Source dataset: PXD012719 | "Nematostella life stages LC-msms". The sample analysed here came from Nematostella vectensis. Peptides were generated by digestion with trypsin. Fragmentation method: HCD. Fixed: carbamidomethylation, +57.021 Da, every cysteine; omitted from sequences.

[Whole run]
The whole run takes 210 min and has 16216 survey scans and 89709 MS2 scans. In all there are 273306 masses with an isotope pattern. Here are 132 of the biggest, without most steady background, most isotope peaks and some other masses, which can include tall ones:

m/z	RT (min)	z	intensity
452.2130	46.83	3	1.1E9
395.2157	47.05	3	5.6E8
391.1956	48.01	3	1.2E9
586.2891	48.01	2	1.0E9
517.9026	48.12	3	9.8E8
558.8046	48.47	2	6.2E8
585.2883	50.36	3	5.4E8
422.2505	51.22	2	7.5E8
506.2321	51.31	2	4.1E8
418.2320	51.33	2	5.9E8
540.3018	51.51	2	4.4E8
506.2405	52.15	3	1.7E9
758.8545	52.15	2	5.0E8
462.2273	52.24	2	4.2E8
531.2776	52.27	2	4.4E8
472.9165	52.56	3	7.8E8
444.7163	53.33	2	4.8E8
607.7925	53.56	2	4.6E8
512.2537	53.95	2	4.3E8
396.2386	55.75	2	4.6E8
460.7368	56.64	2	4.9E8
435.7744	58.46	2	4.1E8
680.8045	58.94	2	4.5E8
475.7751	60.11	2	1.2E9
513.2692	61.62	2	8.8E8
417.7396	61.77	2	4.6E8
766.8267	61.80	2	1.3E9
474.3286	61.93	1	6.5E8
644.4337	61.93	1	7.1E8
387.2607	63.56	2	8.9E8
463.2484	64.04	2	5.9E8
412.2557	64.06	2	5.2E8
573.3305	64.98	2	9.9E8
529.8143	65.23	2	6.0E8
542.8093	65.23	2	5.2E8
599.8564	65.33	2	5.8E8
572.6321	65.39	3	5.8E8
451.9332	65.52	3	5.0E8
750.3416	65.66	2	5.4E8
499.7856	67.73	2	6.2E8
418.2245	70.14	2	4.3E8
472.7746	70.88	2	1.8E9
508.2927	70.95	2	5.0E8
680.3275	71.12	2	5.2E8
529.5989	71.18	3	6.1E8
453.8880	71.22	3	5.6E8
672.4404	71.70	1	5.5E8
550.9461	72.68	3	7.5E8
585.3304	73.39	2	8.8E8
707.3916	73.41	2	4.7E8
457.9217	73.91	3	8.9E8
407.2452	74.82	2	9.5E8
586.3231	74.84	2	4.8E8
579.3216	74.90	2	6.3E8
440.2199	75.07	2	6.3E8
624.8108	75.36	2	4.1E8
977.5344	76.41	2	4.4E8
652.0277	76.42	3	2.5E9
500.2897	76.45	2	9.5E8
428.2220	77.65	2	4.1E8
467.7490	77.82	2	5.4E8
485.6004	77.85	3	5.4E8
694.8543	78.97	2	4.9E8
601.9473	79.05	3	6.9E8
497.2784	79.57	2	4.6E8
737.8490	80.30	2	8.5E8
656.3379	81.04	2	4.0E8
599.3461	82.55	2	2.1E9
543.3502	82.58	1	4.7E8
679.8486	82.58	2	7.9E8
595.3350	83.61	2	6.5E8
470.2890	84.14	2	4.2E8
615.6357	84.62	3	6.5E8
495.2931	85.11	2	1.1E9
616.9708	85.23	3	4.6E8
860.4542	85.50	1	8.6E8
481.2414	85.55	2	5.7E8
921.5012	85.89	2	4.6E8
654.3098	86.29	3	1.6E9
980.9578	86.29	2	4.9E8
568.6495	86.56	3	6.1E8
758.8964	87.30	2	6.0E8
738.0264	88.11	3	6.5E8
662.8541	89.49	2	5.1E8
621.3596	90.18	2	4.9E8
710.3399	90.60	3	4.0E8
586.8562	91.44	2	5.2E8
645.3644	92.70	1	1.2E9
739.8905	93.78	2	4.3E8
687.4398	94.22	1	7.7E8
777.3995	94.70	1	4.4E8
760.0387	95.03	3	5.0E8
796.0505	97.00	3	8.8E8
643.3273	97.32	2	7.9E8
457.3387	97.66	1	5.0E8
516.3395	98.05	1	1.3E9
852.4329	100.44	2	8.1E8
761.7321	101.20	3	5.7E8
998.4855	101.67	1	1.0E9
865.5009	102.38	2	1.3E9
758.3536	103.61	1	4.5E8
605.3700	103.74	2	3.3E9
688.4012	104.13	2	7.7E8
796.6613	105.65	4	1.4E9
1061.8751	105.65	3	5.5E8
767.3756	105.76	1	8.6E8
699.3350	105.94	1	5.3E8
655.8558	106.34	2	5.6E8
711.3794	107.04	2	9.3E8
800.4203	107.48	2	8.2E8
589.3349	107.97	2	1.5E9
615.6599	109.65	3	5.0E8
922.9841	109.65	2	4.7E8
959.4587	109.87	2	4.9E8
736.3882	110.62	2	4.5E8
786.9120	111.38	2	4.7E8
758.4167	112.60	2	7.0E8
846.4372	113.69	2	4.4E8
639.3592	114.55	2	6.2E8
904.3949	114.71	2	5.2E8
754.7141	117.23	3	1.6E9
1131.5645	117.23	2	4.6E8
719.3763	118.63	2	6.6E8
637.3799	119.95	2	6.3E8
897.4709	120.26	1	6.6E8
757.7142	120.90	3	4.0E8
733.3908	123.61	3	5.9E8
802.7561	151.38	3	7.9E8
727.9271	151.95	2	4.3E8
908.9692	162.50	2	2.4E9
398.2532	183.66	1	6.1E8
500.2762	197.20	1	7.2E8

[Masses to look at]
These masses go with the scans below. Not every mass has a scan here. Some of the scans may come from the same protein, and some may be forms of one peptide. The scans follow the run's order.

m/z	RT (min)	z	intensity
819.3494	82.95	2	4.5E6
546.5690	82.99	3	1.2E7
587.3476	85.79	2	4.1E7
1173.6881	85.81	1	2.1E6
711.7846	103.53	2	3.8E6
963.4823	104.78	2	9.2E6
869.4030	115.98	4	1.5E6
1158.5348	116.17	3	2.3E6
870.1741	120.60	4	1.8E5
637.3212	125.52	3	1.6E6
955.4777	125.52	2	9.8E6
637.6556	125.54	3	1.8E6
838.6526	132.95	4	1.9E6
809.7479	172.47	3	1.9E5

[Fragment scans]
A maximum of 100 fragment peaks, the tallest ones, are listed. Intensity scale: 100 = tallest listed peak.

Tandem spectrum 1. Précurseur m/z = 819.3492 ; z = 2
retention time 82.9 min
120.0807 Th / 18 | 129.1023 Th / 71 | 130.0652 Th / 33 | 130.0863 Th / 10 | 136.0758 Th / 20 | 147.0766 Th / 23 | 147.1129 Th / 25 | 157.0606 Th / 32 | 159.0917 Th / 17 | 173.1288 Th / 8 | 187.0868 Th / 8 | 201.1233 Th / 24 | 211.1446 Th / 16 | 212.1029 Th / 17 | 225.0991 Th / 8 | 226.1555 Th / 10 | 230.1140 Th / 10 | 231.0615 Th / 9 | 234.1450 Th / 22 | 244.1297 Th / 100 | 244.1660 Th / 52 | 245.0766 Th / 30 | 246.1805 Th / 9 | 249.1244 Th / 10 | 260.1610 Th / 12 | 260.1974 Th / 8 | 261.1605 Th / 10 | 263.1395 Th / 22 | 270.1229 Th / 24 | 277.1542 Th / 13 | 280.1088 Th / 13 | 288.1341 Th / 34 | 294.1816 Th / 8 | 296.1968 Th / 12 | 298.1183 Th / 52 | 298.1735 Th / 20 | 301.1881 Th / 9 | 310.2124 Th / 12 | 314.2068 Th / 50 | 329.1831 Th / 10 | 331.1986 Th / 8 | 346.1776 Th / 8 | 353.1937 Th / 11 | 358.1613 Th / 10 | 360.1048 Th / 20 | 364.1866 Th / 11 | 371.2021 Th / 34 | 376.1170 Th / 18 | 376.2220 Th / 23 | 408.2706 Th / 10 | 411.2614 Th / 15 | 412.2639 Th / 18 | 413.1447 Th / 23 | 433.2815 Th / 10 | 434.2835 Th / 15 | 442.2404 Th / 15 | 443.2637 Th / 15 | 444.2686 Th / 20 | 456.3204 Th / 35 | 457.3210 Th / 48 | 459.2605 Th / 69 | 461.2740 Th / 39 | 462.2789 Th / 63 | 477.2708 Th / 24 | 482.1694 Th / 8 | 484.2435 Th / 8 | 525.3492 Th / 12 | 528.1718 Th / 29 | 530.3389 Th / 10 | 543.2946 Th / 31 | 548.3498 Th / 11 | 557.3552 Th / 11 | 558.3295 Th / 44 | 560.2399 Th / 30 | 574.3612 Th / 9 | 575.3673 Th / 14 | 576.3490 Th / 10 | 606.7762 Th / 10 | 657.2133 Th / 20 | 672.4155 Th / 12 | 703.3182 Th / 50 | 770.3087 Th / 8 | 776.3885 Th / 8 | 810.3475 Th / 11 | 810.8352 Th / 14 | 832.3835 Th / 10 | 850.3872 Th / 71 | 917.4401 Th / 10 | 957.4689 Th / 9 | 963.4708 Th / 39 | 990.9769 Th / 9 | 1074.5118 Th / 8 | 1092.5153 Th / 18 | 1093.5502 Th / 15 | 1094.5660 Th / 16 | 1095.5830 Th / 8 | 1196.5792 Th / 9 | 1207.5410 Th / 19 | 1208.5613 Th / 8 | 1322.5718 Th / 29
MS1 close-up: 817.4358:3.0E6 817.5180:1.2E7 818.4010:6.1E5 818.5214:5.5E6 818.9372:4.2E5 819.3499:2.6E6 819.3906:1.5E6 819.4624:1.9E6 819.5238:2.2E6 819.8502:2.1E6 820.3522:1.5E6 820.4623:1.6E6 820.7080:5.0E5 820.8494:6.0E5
Candidate: EWDDELFCTAHSK
How sure: high
Could also be: none
Identified fragments: y1 = 147.1129; y2 = 234.1450; y3 = 371.2021; y4 = 442.2404; y6 = 703.3182; y7 = 850.3872; y8 = 963.4708; y9 = 1092.5153; y10 = 1207.5410; y11 = 1322.5718; y1-H2O = 129.1023; y1-NH3 = 130.0863; y3-H2O = 353.1937; y7-H2O = 832.3835; y9-H2O = 1074.5118; b2-H2O = 298.1183; b3-H2O = 413.1447; b4-H2O = 528.1718; b5-H2O = 657.2133; a2 = 288.1341; precursor-H2O(2+) = 810.3475; precursor-NH3(2+) = 810.8352; internal-DEL = 358.1613; internal-DDE = 360.1048; immonium F = 120.0807; immonium W = 159.0917

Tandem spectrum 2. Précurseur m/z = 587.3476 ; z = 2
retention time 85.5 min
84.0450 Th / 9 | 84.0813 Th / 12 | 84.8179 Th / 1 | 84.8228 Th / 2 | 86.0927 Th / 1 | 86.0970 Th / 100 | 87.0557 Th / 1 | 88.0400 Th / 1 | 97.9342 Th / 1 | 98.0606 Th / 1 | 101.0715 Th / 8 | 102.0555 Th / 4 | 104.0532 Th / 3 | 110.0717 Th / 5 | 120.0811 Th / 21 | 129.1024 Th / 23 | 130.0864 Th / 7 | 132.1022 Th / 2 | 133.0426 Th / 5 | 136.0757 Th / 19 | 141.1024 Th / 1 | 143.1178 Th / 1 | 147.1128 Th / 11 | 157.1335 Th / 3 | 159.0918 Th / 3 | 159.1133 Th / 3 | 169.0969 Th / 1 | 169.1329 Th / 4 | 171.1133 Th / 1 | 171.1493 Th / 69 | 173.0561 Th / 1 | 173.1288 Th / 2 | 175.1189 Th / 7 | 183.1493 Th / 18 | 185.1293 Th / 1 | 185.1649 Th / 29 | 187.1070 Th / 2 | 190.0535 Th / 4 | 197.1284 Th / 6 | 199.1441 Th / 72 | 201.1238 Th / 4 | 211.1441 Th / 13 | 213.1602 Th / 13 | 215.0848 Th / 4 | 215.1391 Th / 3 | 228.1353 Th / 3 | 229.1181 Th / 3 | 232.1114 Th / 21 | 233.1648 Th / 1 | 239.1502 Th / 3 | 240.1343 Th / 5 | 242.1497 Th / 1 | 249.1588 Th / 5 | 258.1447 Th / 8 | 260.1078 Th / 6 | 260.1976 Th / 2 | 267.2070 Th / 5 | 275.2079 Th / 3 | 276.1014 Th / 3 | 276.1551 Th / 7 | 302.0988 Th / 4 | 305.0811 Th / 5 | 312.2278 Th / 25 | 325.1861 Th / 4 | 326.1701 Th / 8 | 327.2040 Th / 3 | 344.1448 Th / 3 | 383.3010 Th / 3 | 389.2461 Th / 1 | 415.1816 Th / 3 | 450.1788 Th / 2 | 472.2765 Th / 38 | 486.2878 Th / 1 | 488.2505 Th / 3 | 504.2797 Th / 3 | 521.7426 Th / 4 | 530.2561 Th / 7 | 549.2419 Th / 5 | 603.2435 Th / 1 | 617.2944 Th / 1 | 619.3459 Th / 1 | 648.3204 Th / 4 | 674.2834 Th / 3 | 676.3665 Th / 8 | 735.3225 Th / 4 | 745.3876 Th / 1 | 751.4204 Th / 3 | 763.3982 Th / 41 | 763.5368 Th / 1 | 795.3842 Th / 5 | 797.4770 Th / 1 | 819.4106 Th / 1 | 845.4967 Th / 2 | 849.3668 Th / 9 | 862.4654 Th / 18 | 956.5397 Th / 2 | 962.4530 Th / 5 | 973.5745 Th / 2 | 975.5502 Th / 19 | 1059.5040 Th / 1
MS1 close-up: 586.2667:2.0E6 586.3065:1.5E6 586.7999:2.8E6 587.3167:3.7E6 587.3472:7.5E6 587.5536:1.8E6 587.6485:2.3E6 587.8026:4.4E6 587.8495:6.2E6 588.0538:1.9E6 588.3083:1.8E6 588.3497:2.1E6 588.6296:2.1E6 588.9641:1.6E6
Candidate: VVLVSGFPVEK
How sure: high
Could also be: none
Identified fragments: y1 = 147.1128; y2 = 276.1551; y4 = 472.2765; y5 = 619.3459; y6 = 676.3665; y7 = 763.3982; y8 = 862.4654; y9 = 975.5502; b2 = 199.1441; b3 = 312.2278; y1-H2O = 129.1024; y1-NH3 = 130.0864; y2-H2O = 258.1447; y7-H2O = 745.3876; a2 = 171.1493; internal-VS-CO = 159.1133; internal-VS-H2O = 169.0969; internal-PV-CO = 169.1329; internal-VL-CO = 185.1649; internal-VS = 187.1070; internal-PV = 197.1284; internal-VE-CO = 201.1238; internal-VL = 213.1602; internal-VE = 229.1181; internal-PVE = 326.1701; immonium E-H2O = 84.0450; immonium K-NH3 = 84.0813; immonium L/I = 86.0970; immonium E = 102.0555; immonium F = 120.0811

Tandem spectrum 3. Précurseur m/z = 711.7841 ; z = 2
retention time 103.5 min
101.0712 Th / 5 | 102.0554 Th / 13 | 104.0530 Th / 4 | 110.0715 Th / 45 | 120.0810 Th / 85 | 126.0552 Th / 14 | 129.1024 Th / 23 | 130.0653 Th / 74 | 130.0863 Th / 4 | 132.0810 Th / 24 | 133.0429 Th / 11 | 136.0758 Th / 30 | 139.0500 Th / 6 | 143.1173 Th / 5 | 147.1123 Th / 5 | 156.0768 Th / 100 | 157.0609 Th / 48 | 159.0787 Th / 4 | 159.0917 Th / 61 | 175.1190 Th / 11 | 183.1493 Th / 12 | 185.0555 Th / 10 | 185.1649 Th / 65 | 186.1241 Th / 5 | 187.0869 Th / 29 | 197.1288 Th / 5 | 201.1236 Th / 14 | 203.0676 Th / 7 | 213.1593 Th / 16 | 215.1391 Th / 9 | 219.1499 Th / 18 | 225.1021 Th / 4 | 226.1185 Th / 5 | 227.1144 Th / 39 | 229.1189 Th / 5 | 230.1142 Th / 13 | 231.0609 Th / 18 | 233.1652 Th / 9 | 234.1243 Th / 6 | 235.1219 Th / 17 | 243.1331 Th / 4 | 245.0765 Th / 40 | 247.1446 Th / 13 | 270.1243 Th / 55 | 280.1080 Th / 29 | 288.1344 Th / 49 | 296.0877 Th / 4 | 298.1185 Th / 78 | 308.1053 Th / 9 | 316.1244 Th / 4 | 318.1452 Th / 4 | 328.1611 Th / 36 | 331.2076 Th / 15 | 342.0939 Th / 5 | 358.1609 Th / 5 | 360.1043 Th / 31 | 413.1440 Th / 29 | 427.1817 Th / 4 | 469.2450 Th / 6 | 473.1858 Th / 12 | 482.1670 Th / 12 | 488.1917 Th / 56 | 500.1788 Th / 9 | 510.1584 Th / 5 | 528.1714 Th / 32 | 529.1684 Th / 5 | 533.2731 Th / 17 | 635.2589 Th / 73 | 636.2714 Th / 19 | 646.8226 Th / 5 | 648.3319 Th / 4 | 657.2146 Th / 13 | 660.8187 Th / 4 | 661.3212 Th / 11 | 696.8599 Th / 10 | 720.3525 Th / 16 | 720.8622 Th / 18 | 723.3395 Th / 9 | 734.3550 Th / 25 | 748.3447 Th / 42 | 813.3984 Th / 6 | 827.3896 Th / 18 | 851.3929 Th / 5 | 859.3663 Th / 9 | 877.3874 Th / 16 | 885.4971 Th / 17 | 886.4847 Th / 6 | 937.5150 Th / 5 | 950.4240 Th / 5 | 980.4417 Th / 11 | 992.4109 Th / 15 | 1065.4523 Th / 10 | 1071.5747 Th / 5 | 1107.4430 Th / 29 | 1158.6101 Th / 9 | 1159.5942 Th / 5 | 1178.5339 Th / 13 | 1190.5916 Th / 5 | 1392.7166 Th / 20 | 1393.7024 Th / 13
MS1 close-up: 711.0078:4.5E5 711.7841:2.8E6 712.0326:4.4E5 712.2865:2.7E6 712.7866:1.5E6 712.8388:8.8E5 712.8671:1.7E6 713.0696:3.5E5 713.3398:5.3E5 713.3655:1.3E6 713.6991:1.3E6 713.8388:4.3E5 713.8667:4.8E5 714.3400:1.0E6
Relative to scan 1, this peptide measures about 215.13 Da lighter. Shifted by that mass: scan 1's y3 to 156.0768 (y1 here), y4 to 227.1144 (y2 here), y6 to 488.1917 (y4 here), y7 to 635.2589 (y5 here), y8 to 748.3447 (y6 here).
Candidate: EWDDELFCTAH
How sure: high
Could also be: none
Identified fragments: y1 = 156.0768; y2 = 227.1144; y3 = 328.1611; y4 = 488.1917; y5 = 635.2589; y6 = 748.3447; y7 = 877.3874; y8 = 992.4109; y9 = 1107.4430; b2-H2O = 298.1185; b3-H2O = 413.1440; b4-H2O = 528.1714; b5-H2O = 657.2146; a1 = 102.0554; a2 = 288.1344; internal-DD-CO = 203.0676; internal-EL-CO = 215.1391; internal-DD = 231.0609; internal-EL = 243.1331; internal-DE = 245.0765; internal-FC = 308.1053; internal-DDE-H2O = 342.0939; internal-DEL = 358.1609; internal-DDE = 360.1043; internal-DDEL = 473.1858; immonium H = 110.0715; immonium F = 120.0810; immonium C(cam) = 133.0429; immonium W = 159.0917

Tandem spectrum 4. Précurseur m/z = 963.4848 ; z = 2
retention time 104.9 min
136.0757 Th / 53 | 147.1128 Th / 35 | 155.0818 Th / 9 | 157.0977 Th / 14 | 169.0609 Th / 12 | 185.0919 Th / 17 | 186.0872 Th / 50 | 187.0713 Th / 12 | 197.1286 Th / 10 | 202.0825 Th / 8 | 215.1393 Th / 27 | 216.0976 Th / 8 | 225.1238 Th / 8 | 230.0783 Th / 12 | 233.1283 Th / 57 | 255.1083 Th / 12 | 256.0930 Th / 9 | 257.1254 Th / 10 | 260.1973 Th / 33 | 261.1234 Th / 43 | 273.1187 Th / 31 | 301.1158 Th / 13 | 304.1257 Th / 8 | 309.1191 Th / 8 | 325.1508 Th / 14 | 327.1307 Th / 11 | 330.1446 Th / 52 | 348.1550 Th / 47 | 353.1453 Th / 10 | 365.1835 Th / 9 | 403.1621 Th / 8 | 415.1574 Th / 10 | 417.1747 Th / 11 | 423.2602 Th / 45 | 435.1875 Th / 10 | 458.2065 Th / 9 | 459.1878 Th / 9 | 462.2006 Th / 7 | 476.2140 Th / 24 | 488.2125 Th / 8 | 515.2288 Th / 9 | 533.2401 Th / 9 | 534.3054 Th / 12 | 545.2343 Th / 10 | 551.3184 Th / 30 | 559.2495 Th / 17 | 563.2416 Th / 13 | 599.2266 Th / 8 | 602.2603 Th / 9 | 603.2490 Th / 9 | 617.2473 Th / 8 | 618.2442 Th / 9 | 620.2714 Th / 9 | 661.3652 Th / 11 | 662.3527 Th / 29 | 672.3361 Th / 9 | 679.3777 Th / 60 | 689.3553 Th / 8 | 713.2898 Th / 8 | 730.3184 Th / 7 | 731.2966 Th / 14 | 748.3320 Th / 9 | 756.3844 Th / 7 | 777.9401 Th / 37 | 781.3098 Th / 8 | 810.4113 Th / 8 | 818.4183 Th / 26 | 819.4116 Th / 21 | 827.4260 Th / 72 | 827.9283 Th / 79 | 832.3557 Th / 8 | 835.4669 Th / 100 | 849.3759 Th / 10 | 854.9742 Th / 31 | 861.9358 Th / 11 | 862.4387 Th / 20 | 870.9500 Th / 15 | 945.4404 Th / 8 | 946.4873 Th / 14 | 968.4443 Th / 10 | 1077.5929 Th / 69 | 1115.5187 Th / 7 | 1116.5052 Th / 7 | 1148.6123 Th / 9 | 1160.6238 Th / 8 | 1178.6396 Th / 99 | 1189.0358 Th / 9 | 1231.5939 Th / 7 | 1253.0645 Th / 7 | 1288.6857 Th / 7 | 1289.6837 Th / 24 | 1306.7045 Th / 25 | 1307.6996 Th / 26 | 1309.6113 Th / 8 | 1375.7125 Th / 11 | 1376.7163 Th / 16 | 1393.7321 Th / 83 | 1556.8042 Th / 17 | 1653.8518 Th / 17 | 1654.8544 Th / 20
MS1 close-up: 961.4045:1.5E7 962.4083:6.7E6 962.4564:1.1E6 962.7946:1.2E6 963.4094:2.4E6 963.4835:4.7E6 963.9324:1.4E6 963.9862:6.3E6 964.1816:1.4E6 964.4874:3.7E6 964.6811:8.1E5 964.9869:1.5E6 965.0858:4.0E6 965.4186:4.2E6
Candidate: ANSPYSQTLEGVQQYLK
How sure: high
Could also be: none
Identified fragments: y1 = 147.1128; y2 = 260.1973; y3 = 423.2602; y4 = 551.3184; y5 = 679.3777; y7 = 835.4669; y9 = 1077.5929; y10 = 1178.6396; y11 = 1306.7045; y12 = 1393.7321; y13 = 1556.8042; y14 = 1653.8518; y14(2+) = 827.4260; y15(2+) = 870.9500; b2 = 186.0872; b3 = 273.1187; b5 = 533.2401; b6 = 620.2714; b7 = 748.3320; b8 = 849.3759; y5-NH3 = 662.3527; y10-H2O = 1160.6238; y11-H2O = 1288.6857; y11-NH3 = 1289.6837; y12-H2O = 1375.7125; y12-NH3 = 1376.7163; y14-H2O(2+) = 818.4183; y15-H2O(2+) = 861.9358; y15-NH3(2+) = 862.4387; b2-NH3 = 169.0609; b3-H2O = 255.1083; b3-NH3 = 256.0930; b4-NH3 = 353.1453; b5-H2O = 515.2288; b6-H2O = 602.2603; b6-NH3 = 603.2490; b7-H2O = 730.3184; b7-NH3 = 731.2966; b8-NH3 = 832.3557; b9-NH3 = 945.4404; internal-GV = 157.0977; internal-SP = 185.0919; internal-EG = 187.0713; internal-TL-H2O = 197.1286; internal-NS = 202.0825; internal-TL = 215.1393; internal-SQ = 216.0976; internal-PY-CO = 233.1283; internal-QQ = 257.1254; internal-PY = 261.1234; internal-SPY-H2O = 330.1446; internal-SPY = 348.1550; internal-SPYS = 435.1875; internal-NSPY = 462.2006; internal-PYSQ = 476.2140; immonium Y = 136.0757; y14(2+) M+1 = 827.9283; y11 M+1 = 1307.6996; y14 M+1 = 1654.8544

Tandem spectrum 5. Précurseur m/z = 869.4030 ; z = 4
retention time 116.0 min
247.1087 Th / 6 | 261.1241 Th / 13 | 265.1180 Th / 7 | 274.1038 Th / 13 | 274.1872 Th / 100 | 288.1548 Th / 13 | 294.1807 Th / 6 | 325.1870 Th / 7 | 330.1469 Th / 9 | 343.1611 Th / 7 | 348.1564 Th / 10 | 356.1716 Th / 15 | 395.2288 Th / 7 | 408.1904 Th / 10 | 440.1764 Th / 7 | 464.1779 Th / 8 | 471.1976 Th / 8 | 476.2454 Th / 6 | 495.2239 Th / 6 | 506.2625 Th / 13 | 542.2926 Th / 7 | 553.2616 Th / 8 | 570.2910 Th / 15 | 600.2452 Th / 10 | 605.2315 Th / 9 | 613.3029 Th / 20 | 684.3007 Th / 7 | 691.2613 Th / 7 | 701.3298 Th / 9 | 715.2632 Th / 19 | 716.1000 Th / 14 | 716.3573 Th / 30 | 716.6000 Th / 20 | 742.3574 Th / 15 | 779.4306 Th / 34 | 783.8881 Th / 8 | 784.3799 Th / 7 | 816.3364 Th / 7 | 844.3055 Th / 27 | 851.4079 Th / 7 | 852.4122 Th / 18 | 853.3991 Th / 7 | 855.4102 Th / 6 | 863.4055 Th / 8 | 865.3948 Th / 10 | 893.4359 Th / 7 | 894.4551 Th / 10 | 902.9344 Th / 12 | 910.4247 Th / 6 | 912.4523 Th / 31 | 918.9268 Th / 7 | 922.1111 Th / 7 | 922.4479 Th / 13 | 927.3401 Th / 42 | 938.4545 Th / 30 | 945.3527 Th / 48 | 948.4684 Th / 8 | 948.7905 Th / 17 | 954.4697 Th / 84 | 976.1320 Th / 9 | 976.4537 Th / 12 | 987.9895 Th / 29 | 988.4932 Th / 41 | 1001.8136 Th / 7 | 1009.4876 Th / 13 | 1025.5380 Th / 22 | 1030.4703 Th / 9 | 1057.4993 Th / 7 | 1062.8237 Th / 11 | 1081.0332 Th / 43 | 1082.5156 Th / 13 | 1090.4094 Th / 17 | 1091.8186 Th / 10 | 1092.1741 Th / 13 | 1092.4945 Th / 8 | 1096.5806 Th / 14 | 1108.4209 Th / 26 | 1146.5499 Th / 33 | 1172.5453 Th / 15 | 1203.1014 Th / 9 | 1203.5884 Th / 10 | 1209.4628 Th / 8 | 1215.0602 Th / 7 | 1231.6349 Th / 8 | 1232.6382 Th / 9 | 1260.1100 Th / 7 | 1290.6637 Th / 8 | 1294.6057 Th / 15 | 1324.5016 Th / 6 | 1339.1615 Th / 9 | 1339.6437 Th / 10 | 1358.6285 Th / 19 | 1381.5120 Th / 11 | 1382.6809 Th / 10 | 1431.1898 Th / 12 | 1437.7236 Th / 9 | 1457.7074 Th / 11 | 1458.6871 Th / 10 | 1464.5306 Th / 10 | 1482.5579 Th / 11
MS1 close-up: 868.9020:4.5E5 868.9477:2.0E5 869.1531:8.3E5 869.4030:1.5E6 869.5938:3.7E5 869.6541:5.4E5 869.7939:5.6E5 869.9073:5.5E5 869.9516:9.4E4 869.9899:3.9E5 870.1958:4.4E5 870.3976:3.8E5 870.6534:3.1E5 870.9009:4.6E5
Candidate: SLSPYFWYSDHVGNPHQVWYDDPSSLTFK via the M+2 peak
How sure: fairly high
Could also be: none
Identified fragments: y2 = 294.1807; y3 = 395.2288; y7 = 779.4306; y8 = 894.4551; y9 = 1009.4876; y10 = 1172.5453; y11 = 1358.6285; y21(2+) = 1215.0602; b3 = 288.1548; y13-H2O(2+) = 784.3799; y14-NH3(2+) = 853.3991; b7-H2O = 863.4055

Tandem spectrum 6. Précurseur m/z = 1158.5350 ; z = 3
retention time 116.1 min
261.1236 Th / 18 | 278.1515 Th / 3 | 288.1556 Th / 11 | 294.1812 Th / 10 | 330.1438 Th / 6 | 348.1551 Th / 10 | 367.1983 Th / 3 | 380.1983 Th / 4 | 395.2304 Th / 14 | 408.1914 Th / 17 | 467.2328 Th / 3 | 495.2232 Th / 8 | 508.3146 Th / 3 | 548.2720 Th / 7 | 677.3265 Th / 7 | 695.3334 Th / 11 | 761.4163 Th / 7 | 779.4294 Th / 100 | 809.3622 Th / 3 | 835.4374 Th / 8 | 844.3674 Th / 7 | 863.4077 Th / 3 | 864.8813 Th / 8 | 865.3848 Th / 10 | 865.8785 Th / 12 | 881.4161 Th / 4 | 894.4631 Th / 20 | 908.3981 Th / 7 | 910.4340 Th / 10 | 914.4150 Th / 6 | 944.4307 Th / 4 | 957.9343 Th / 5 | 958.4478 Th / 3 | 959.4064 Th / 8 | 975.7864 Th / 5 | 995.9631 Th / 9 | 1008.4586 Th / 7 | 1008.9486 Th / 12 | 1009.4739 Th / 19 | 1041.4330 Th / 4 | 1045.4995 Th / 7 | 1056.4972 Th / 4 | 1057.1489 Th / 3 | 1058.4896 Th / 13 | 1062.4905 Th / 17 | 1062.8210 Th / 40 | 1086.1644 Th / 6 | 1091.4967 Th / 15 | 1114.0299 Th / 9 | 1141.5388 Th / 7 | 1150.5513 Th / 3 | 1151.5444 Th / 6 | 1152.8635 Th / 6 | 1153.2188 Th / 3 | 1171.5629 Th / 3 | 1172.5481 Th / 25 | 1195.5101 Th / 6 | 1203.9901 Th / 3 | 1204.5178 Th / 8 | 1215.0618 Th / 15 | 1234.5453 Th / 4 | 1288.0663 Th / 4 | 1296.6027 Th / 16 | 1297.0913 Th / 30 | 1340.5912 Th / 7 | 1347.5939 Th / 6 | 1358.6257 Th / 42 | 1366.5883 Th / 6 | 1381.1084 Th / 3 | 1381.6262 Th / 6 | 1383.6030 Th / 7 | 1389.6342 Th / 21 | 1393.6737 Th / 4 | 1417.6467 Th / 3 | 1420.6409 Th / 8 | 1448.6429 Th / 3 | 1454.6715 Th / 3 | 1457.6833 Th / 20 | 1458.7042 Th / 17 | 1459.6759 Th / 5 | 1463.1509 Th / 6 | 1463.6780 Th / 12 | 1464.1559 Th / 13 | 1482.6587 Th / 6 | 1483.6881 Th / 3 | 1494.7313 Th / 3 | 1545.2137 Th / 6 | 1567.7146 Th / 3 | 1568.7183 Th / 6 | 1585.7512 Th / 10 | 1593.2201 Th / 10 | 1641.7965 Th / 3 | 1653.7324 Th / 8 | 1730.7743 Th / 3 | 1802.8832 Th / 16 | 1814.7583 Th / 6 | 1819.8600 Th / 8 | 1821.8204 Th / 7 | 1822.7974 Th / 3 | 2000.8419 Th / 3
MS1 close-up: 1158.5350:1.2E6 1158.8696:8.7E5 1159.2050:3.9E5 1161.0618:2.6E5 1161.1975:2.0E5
Candidate: SLSPYFWYSDHVGNPHQVWYDDPSSLTFK via the M+1 peak
How sure: high
Could also be: none
Identified fragments: y2 = 294.1812; y3 = 395.2304; y4 = 508.3146; y7 = 779.4294; y8 = 894.4631; y9 = 1009.4739; y10 = 1172.5481; y11 = 1358.6257; y12 = 1457.6833; y13 = 1585.7512; y15 = 1819.8600; y15(2+) = 910.4340; y17(2+) = 995.9631; y18(2+) = 1045.4995; y19(2+) = 1114.0299; y20(2+) = 1171.5629; y21(2+) = 1215.0618; y22(2+) = 1296.6027; y23(2+) = 1389.6342; y24(2+) = 1463.1509; y26(2+) = 1593.2201; y26(3+) = 1062.4905; y27(3+) = 1091.4967; b3 = 288.1556; b5 = 548.2720; b6 = 695.3334; b7 = 881.4161; b11 = 1383.6030; b12 = 1482.6587; b14 = 1653.7324; b16(2+) = 944.4307; b17(2+) = 1008.4586; b22(2+) = 1347.5939; y7-H2O = 761.4163; y13-NH3 = 1568.7183; y16-H2O(2+) = 958.4478; y22-NH3(2+) = 1288.0663; y23-NH3(2+) = 1381.1084; y24-NH3(2+) = 1454.6715; b4-H2O = 367.1983; b6-H2O = 677.3265; b7-H2O = 863.4077; internal-PY = 261.1236; internal-SPY-H2O = 330.1438; internal-SPY = 348.1551; internal-PYF = 408.1914; internal-SPYF = 495.2232; internal-PYFWYS = 844.3674; y26(3+) M+1 = 1062.8210

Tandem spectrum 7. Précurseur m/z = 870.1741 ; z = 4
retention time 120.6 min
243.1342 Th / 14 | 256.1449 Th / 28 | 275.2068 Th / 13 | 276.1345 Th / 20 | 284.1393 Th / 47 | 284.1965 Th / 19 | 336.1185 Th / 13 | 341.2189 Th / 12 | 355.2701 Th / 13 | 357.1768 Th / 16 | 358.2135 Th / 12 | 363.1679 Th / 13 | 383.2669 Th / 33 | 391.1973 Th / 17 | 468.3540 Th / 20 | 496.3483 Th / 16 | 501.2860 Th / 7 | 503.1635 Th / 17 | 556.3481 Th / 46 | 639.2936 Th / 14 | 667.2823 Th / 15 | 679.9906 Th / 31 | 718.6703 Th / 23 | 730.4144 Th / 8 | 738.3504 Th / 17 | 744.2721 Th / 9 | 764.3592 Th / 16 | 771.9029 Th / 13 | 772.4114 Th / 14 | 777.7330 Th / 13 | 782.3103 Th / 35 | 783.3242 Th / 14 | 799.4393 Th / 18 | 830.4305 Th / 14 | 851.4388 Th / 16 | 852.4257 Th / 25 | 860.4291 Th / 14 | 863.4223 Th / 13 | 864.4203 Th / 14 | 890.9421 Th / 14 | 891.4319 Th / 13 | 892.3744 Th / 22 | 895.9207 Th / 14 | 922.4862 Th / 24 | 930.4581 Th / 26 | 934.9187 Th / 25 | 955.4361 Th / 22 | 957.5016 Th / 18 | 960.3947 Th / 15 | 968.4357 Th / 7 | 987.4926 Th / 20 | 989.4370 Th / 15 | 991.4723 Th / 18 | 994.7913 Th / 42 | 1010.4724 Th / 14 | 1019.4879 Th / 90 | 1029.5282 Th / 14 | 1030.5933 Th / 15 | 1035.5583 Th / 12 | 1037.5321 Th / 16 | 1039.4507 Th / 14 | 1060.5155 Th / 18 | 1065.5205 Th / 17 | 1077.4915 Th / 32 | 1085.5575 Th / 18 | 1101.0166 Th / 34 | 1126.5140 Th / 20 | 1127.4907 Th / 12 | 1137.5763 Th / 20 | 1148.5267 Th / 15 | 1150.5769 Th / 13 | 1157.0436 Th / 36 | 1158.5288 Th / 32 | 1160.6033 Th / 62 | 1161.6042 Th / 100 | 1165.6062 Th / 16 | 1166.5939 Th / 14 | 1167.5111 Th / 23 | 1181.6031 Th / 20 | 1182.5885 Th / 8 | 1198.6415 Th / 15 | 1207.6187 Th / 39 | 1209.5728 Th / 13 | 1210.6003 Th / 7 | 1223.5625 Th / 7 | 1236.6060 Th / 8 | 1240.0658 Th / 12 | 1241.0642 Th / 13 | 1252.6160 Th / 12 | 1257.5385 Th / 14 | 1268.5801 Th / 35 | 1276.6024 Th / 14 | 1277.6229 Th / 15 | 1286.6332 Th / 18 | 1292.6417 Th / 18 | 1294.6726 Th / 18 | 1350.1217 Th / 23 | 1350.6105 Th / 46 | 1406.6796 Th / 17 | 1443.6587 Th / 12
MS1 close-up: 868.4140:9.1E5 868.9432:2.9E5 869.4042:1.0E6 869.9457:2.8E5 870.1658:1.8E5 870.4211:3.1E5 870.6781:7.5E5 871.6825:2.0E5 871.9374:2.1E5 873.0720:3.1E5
Candidate: LVLGLPWYGYDYPCEEIDEKNDICFIKK
How sure: fairly high
Could also be: none
Identified fragments: y2 = 275.2068; y8 = 1037.5321; y10 = 1294.6726; y14(2+) = 890.9421; y16(2+) = 1019.4879; y16(3+) = 679.9906; y17(2+) = 1101.0166; y18(2+) = 1158.5288; y19(2+) = 1240.0658; y20(2+) = 1268.5801; y21(2+) = 1350.1217; y23(3+) = 994.7913; b4 = 383.2669; b5 = 496.3483; y16-H2O(2+) = 1010.4724; a4 = 355.2701; a5 = 468.3540; internal-LGL = 284.1965; internal-GYD = 336.1185; internal-PWYGY = 667.2823; internal-PWYGYD = 782.3103

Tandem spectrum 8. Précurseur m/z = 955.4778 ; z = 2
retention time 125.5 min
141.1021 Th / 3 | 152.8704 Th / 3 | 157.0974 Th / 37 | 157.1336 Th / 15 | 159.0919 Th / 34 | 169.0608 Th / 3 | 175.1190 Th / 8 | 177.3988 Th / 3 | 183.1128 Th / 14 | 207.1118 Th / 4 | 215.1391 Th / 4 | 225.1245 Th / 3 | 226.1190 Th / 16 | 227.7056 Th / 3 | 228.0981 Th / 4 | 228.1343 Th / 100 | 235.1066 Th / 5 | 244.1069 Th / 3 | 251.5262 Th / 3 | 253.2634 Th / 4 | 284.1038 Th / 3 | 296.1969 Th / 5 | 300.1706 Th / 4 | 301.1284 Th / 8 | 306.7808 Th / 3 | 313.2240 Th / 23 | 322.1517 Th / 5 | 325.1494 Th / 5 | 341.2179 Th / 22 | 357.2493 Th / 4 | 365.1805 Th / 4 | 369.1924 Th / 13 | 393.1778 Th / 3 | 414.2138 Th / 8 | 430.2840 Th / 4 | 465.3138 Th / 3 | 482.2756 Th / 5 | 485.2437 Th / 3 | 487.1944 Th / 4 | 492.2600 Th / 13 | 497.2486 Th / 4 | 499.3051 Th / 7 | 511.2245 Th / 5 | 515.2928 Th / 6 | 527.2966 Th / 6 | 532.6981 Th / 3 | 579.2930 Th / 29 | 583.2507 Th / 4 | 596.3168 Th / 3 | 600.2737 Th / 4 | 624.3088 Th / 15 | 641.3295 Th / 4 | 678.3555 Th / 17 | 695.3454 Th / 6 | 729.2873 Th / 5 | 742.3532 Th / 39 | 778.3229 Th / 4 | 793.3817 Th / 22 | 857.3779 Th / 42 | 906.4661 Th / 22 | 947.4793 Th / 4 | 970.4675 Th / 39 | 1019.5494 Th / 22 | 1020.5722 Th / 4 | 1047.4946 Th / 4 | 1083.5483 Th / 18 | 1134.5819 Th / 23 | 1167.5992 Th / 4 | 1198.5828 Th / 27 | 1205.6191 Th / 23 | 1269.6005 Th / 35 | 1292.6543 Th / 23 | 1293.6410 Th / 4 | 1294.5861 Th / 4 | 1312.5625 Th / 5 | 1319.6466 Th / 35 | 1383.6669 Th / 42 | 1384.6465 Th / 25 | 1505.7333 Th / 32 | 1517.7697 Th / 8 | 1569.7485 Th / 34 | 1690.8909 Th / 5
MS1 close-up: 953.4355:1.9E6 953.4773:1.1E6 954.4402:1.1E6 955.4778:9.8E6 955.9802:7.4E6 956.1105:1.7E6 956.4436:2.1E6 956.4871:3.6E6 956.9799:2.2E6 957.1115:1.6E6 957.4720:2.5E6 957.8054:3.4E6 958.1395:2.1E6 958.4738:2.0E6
Candidate: GVAIWNADLLDYSGLM[+15.9949]R
How sure: high
Could also be: none
Identified fragments: y1 = 175.1190; y2 = 322.1517; y4 = 492.2600; y5 = 579.2930; y6 = 742.3532; y7 = 857.3779; y8 = 970.4675; y9 = 1083.5483; y10 = 1198.5828; y11 = 1269.6005; y12 = 1383.6669; y13 = 1569.7485; b2 = 157.0974; b3 = 228.1343; b4 = 341.2179; b5 = 527.2966; y5-CH4SO = 515.2928; y6-CH4SO = 678.3555; y7-CH4SO = 793.3817; y8-CH4SO = 906.4661; y9-CH4SO = 1019.5494; y10-CH4SO = 1134.5819; y11-CH4SO = 1205.6191; y13-CH4SO = 1505.7333; b6-NH3 = 624.3088; b7-NH3 = 695.3454; a4 = 313.2240; a5 = 499.3051; internal-IW = 300.1706; internal-WN = 301.1284; internal-IWN = 414.2138; internal-WNAD = 487.1944; immonium W = 159.0919

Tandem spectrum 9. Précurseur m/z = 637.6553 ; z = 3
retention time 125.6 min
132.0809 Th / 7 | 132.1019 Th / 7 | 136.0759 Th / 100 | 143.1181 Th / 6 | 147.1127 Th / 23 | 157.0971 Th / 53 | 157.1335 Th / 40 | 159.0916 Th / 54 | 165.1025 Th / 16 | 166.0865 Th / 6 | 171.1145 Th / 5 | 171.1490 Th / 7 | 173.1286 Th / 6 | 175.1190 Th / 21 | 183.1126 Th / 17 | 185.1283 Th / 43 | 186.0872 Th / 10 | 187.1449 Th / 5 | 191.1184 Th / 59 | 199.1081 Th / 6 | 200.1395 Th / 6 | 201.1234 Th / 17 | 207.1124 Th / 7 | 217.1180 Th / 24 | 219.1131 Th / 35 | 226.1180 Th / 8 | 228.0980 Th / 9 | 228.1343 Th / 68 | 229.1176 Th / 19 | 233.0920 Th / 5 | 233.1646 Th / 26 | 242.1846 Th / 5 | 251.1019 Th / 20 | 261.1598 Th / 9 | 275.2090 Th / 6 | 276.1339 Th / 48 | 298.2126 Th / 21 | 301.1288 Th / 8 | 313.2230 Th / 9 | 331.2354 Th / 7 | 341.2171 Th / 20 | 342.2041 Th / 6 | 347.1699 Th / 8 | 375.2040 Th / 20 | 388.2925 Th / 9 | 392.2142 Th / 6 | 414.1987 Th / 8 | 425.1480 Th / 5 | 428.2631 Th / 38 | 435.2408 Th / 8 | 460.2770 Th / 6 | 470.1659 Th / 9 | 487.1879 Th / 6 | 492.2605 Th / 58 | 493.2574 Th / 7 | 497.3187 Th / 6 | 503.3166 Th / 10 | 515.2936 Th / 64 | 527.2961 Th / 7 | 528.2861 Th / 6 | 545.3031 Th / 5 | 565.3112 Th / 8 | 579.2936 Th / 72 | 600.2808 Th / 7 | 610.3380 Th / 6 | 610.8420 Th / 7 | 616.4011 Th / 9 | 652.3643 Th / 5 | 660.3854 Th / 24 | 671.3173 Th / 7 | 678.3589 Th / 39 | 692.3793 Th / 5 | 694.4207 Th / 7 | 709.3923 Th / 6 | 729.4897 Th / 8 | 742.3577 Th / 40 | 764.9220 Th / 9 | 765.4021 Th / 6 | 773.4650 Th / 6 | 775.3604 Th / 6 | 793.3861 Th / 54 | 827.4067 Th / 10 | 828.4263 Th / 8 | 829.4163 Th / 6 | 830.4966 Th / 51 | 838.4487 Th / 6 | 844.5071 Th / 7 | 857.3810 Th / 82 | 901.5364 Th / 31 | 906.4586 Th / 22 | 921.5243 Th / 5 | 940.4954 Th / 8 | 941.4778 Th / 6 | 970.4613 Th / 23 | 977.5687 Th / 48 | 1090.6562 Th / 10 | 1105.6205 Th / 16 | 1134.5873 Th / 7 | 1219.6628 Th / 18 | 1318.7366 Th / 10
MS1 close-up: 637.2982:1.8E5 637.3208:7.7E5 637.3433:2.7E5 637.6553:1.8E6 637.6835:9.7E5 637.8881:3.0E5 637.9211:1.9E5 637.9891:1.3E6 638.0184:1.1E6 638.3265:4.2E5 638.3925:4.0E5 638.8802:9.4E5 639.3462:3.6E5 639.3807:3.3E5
Candidate: GVAIWNADLLDYSGLM[+15.9949]R via the M+1 peak
How sure: high
Could also be: none
Identified fragments: y1 = 175.1190; y3 = 435.2408; y4 = 492.2605; y5 = 579.2936; y6 = 742.3577; y7 = 857.3810; y8 = 970.4613; b2 = 157.0971; b3 = 228.1343; b4 = 341.2171; b5 = 527.2961; b8 = 827.4067; b9 = 940.4954; y4-CH4SO = 428.2631; y5-CH4SO = 515.2936; y6-CH4SO = 678.3589; y7-CH4SO = 793.3861; a3 = 200.1395; a4 = 313.2230; internal-DLL = 342.2041; internal-NADL = 414.1987; immonium Y = 136.0759; immonium W = 159.0916

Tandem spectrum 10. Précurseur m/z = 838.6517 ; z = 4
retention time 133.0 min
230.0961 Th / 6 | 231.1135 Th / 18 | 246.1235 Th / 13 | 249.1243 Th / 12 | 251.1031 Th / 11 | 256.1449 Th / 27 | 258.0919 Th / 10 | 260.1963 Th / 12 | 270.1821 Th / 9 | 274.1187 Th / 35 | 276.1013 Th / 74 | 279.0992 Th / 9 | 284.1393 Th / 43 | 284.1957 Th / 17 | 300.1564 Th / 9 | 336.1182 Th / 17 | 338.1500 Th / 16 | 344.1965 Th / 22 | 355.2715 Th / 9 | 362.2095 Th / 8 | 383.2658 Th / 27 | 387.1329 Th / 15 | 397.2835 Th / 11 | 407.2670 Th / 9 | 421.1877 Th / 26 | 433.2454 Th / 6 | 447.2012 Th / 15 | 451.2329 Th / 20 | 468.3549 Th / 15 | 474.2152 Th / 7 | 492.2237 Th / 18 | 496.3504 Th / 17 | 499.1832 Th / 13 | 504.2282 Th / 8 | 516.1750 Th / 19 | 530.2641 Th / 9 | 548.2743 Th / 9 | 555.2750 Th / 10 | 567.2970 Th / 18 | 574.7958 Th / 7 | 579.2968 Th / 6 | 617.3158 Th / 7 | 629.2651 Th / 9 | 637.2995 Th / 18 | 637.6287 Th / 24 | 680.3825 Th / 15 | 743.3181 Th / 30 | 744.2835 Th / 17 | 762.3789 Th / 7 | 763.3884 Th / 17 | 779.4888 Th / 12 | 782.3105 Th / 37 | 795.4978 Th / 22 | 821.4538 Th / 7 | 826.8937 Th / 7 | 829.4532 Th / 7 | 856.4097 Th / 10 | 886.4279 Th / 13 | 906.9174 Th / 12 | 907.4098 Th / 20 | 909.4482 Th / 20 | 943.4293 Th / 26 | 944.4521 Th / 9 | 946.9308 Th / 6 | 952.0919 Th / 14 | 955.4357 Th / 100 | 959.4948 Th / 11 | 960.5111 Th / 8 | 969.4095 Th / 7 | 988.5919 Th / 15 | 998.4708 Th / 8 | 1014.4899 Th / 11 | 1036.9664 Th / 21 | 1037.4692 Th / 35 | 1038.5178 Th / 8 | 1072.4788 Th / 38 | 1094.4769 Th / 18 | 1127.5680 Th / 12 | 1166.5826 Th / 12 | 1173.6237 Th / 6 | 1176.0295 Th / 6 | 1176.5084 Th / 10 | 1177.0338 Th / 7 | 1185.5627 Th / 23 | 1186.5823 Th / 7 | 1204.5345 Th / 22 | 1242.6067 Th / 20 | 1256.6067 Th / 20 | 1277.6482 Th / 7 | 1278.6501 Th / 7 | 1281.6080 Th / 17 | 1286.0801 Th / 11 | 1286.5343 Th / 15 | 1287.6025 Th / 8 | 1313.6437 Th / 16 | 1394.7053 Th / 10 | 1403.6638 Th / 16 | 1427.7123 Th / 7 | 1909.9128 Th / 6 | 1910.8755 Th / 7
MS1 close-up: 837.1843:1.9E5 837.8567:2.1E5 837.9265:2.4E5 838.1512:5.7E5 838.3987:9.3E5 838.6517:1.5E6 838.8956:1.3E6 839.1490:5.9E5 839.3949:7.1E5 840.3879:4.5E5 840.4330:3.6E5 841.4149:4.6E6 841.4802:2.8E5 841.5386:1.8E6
Candidate: LVLGLPWYGYDYPCEEIDEKNDICFIK via the M+2 peak
How sure: high
Could also be: none
Identified fragments: y2 = 260.1963; y3 = 407.2670; y4 = 567.2970; y5 = 680.3825; y7 = 909.4482; y9 = 1166.5826; y10 = 1281.6080; y11 = 1394.7053; y12(2+) = 762.3789; y13(2+) = 826.8937; y14(2+) = 906.9174; y15(2+) = 955.4357; y15(3+) = 637.2995; y16(2+) = 1036.9664; y17(2+) = 1094.4769; y18(2+) = 1176.0295; y19(2+) = 1204.5345; y20(2+) = 1286.0801; y22(3+) = 952.0919; b4 = 383.2658; b5 = 496.3504; b7 = 779.4888; b11 = 1277.6482; y9-H2O(2+) = 574.7958; y15-NH3(2+) = 946.9308; a4 = 355.2715; a5 = 468.3549; internal-VLG = 270.1821; internal-LGL = 284.1957; internal-GYD = 336.1182; internal-PCE = 387.1329; internal-PWY = 447.2012; internal-YGYD = 499.1832; internal-PWYG = 504.2282; internal-PCEE = 516.1750; internal-PCEEI = 629.2651; internal-PCEEID = 744.2835; internal-PWYGYD = 782.3105; y15(3+) M+1 = 637.6287; y16(2+) M+1 = 1037.4692; b11 M+1 = 1278.6501

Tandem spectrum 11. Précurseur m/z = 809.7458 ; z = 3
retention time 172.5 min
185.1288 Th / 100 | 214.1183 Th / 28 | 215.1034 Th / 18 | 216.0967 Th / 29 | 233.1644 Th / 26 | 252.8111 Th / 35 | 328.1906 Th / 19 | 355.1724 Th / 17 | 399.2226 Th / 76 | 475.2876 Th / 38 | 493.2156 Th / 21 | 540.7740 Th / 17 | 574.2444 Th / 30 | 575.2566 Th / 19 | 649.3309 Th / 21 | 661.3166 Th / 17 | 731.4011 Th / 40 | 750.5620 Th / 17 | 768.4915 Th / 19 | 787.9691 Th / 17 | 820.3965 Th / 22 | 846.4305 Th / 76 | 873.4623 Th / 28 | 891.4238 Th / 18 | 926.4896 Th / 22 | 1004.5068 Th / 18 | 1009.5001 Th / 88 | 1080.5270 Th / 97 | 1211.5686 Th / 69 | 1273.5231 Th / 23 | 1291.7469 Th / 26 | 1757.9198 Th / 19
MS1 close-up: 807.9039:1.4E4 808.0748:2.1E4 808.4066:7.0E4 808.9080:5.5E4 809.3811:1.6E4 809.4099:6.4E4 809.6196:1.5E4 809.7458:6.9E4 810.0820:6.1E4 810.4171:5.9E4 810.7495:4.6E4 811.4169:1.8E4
Candidate: AIVDIVDFMVIMAYDQQSQIK
How sure: high
Could also be: none
Identified fragments: y4 = 475.2876; y6 = 731.4011; y7 = 846.4305; y8 = 1009.5001; y9 = 1080.5270; y9(2+) = 540.7740; y10 = 1211.5686; b2 = 185.1288; b4 = 399.2226; b8 = 873.4623; b9 = 1004.5068; internal-VD = 215.1034; internal-QS = 216.0967

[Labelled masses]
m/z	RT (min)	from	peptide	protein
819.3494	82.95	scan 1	EWDDELFCTAHSK	GH18 domain-containing protein (A7SKK4)
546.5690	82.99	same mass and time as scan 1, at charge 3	EWDDELFCTAHSK	GH18 domain-containing protein (A7SKK4)
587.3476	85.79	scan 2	VVLVSGFPVEK	GH18 domain-containing protein (A7SKK4)
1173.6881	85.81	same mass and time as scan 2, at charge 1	VVLVSGFPVEK	GH18 domain-containing protein (A7SKK4)
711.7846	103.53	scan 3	EWDDELFCTAH	GH18 domain-containing protein (A7SKK4)
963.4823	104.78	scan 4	ANSPYSQTLEGVQQYLK	GH18 domain-containing protein (A7SKK4)
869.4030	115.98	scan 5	SLSPYFWYSDHVGNPHQVWYDDPSSLTFK via the M+2 peak	GH18 domain-containing protein (A7SKK4)
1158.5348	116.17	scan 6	SLSPYFWYSDHVGNPHQVWYDDPSSLTFK via the M+1 peak	GH18 domain-containing protein (A7SKK4)
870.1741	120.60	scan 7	LVLGLPWYGYDYPCEEIDEKNDICFIKK	GH18 domain-containing protein (A7SKK4)
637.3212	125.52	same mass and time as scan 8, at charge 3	GVAIWNADLLDYSGLM[+15.9949]R	GH18 domain-containing protein (A7SKK4)
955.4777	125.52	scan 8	GVAIWNADLLDYSGLM[+15.9949]R	GH18 domain-containing protein (A7SKK4)
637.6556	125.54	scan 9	GVAIWNADLLDYSGLM[+15.9949]R via the M+1 peak	GH18 domain-containing protein (A7SKK4)
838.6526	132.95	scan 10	LVLGLPWYGYDYPCEEIDEKNDICFIK via the M+2 peak	GH18 domain-containing protein (A7SKK4)
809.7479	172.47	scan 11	AIVDIVDFMVIMAYDQQSQIK	GH18 domain-containing protein (A7SKK4)

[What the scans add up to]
- Scans 1, 2, 3, 4, 5, 6, 7, 8, 9, 10 and 11: 9 peptides of GH18 domain-containing protein (NEMVEDRAFT_v1g171613, A7SKK4). These scans cover residues 78-90, 94-104, 188-208, 216-232, 240-267, 306-334 and 345-361 of its 389 residues.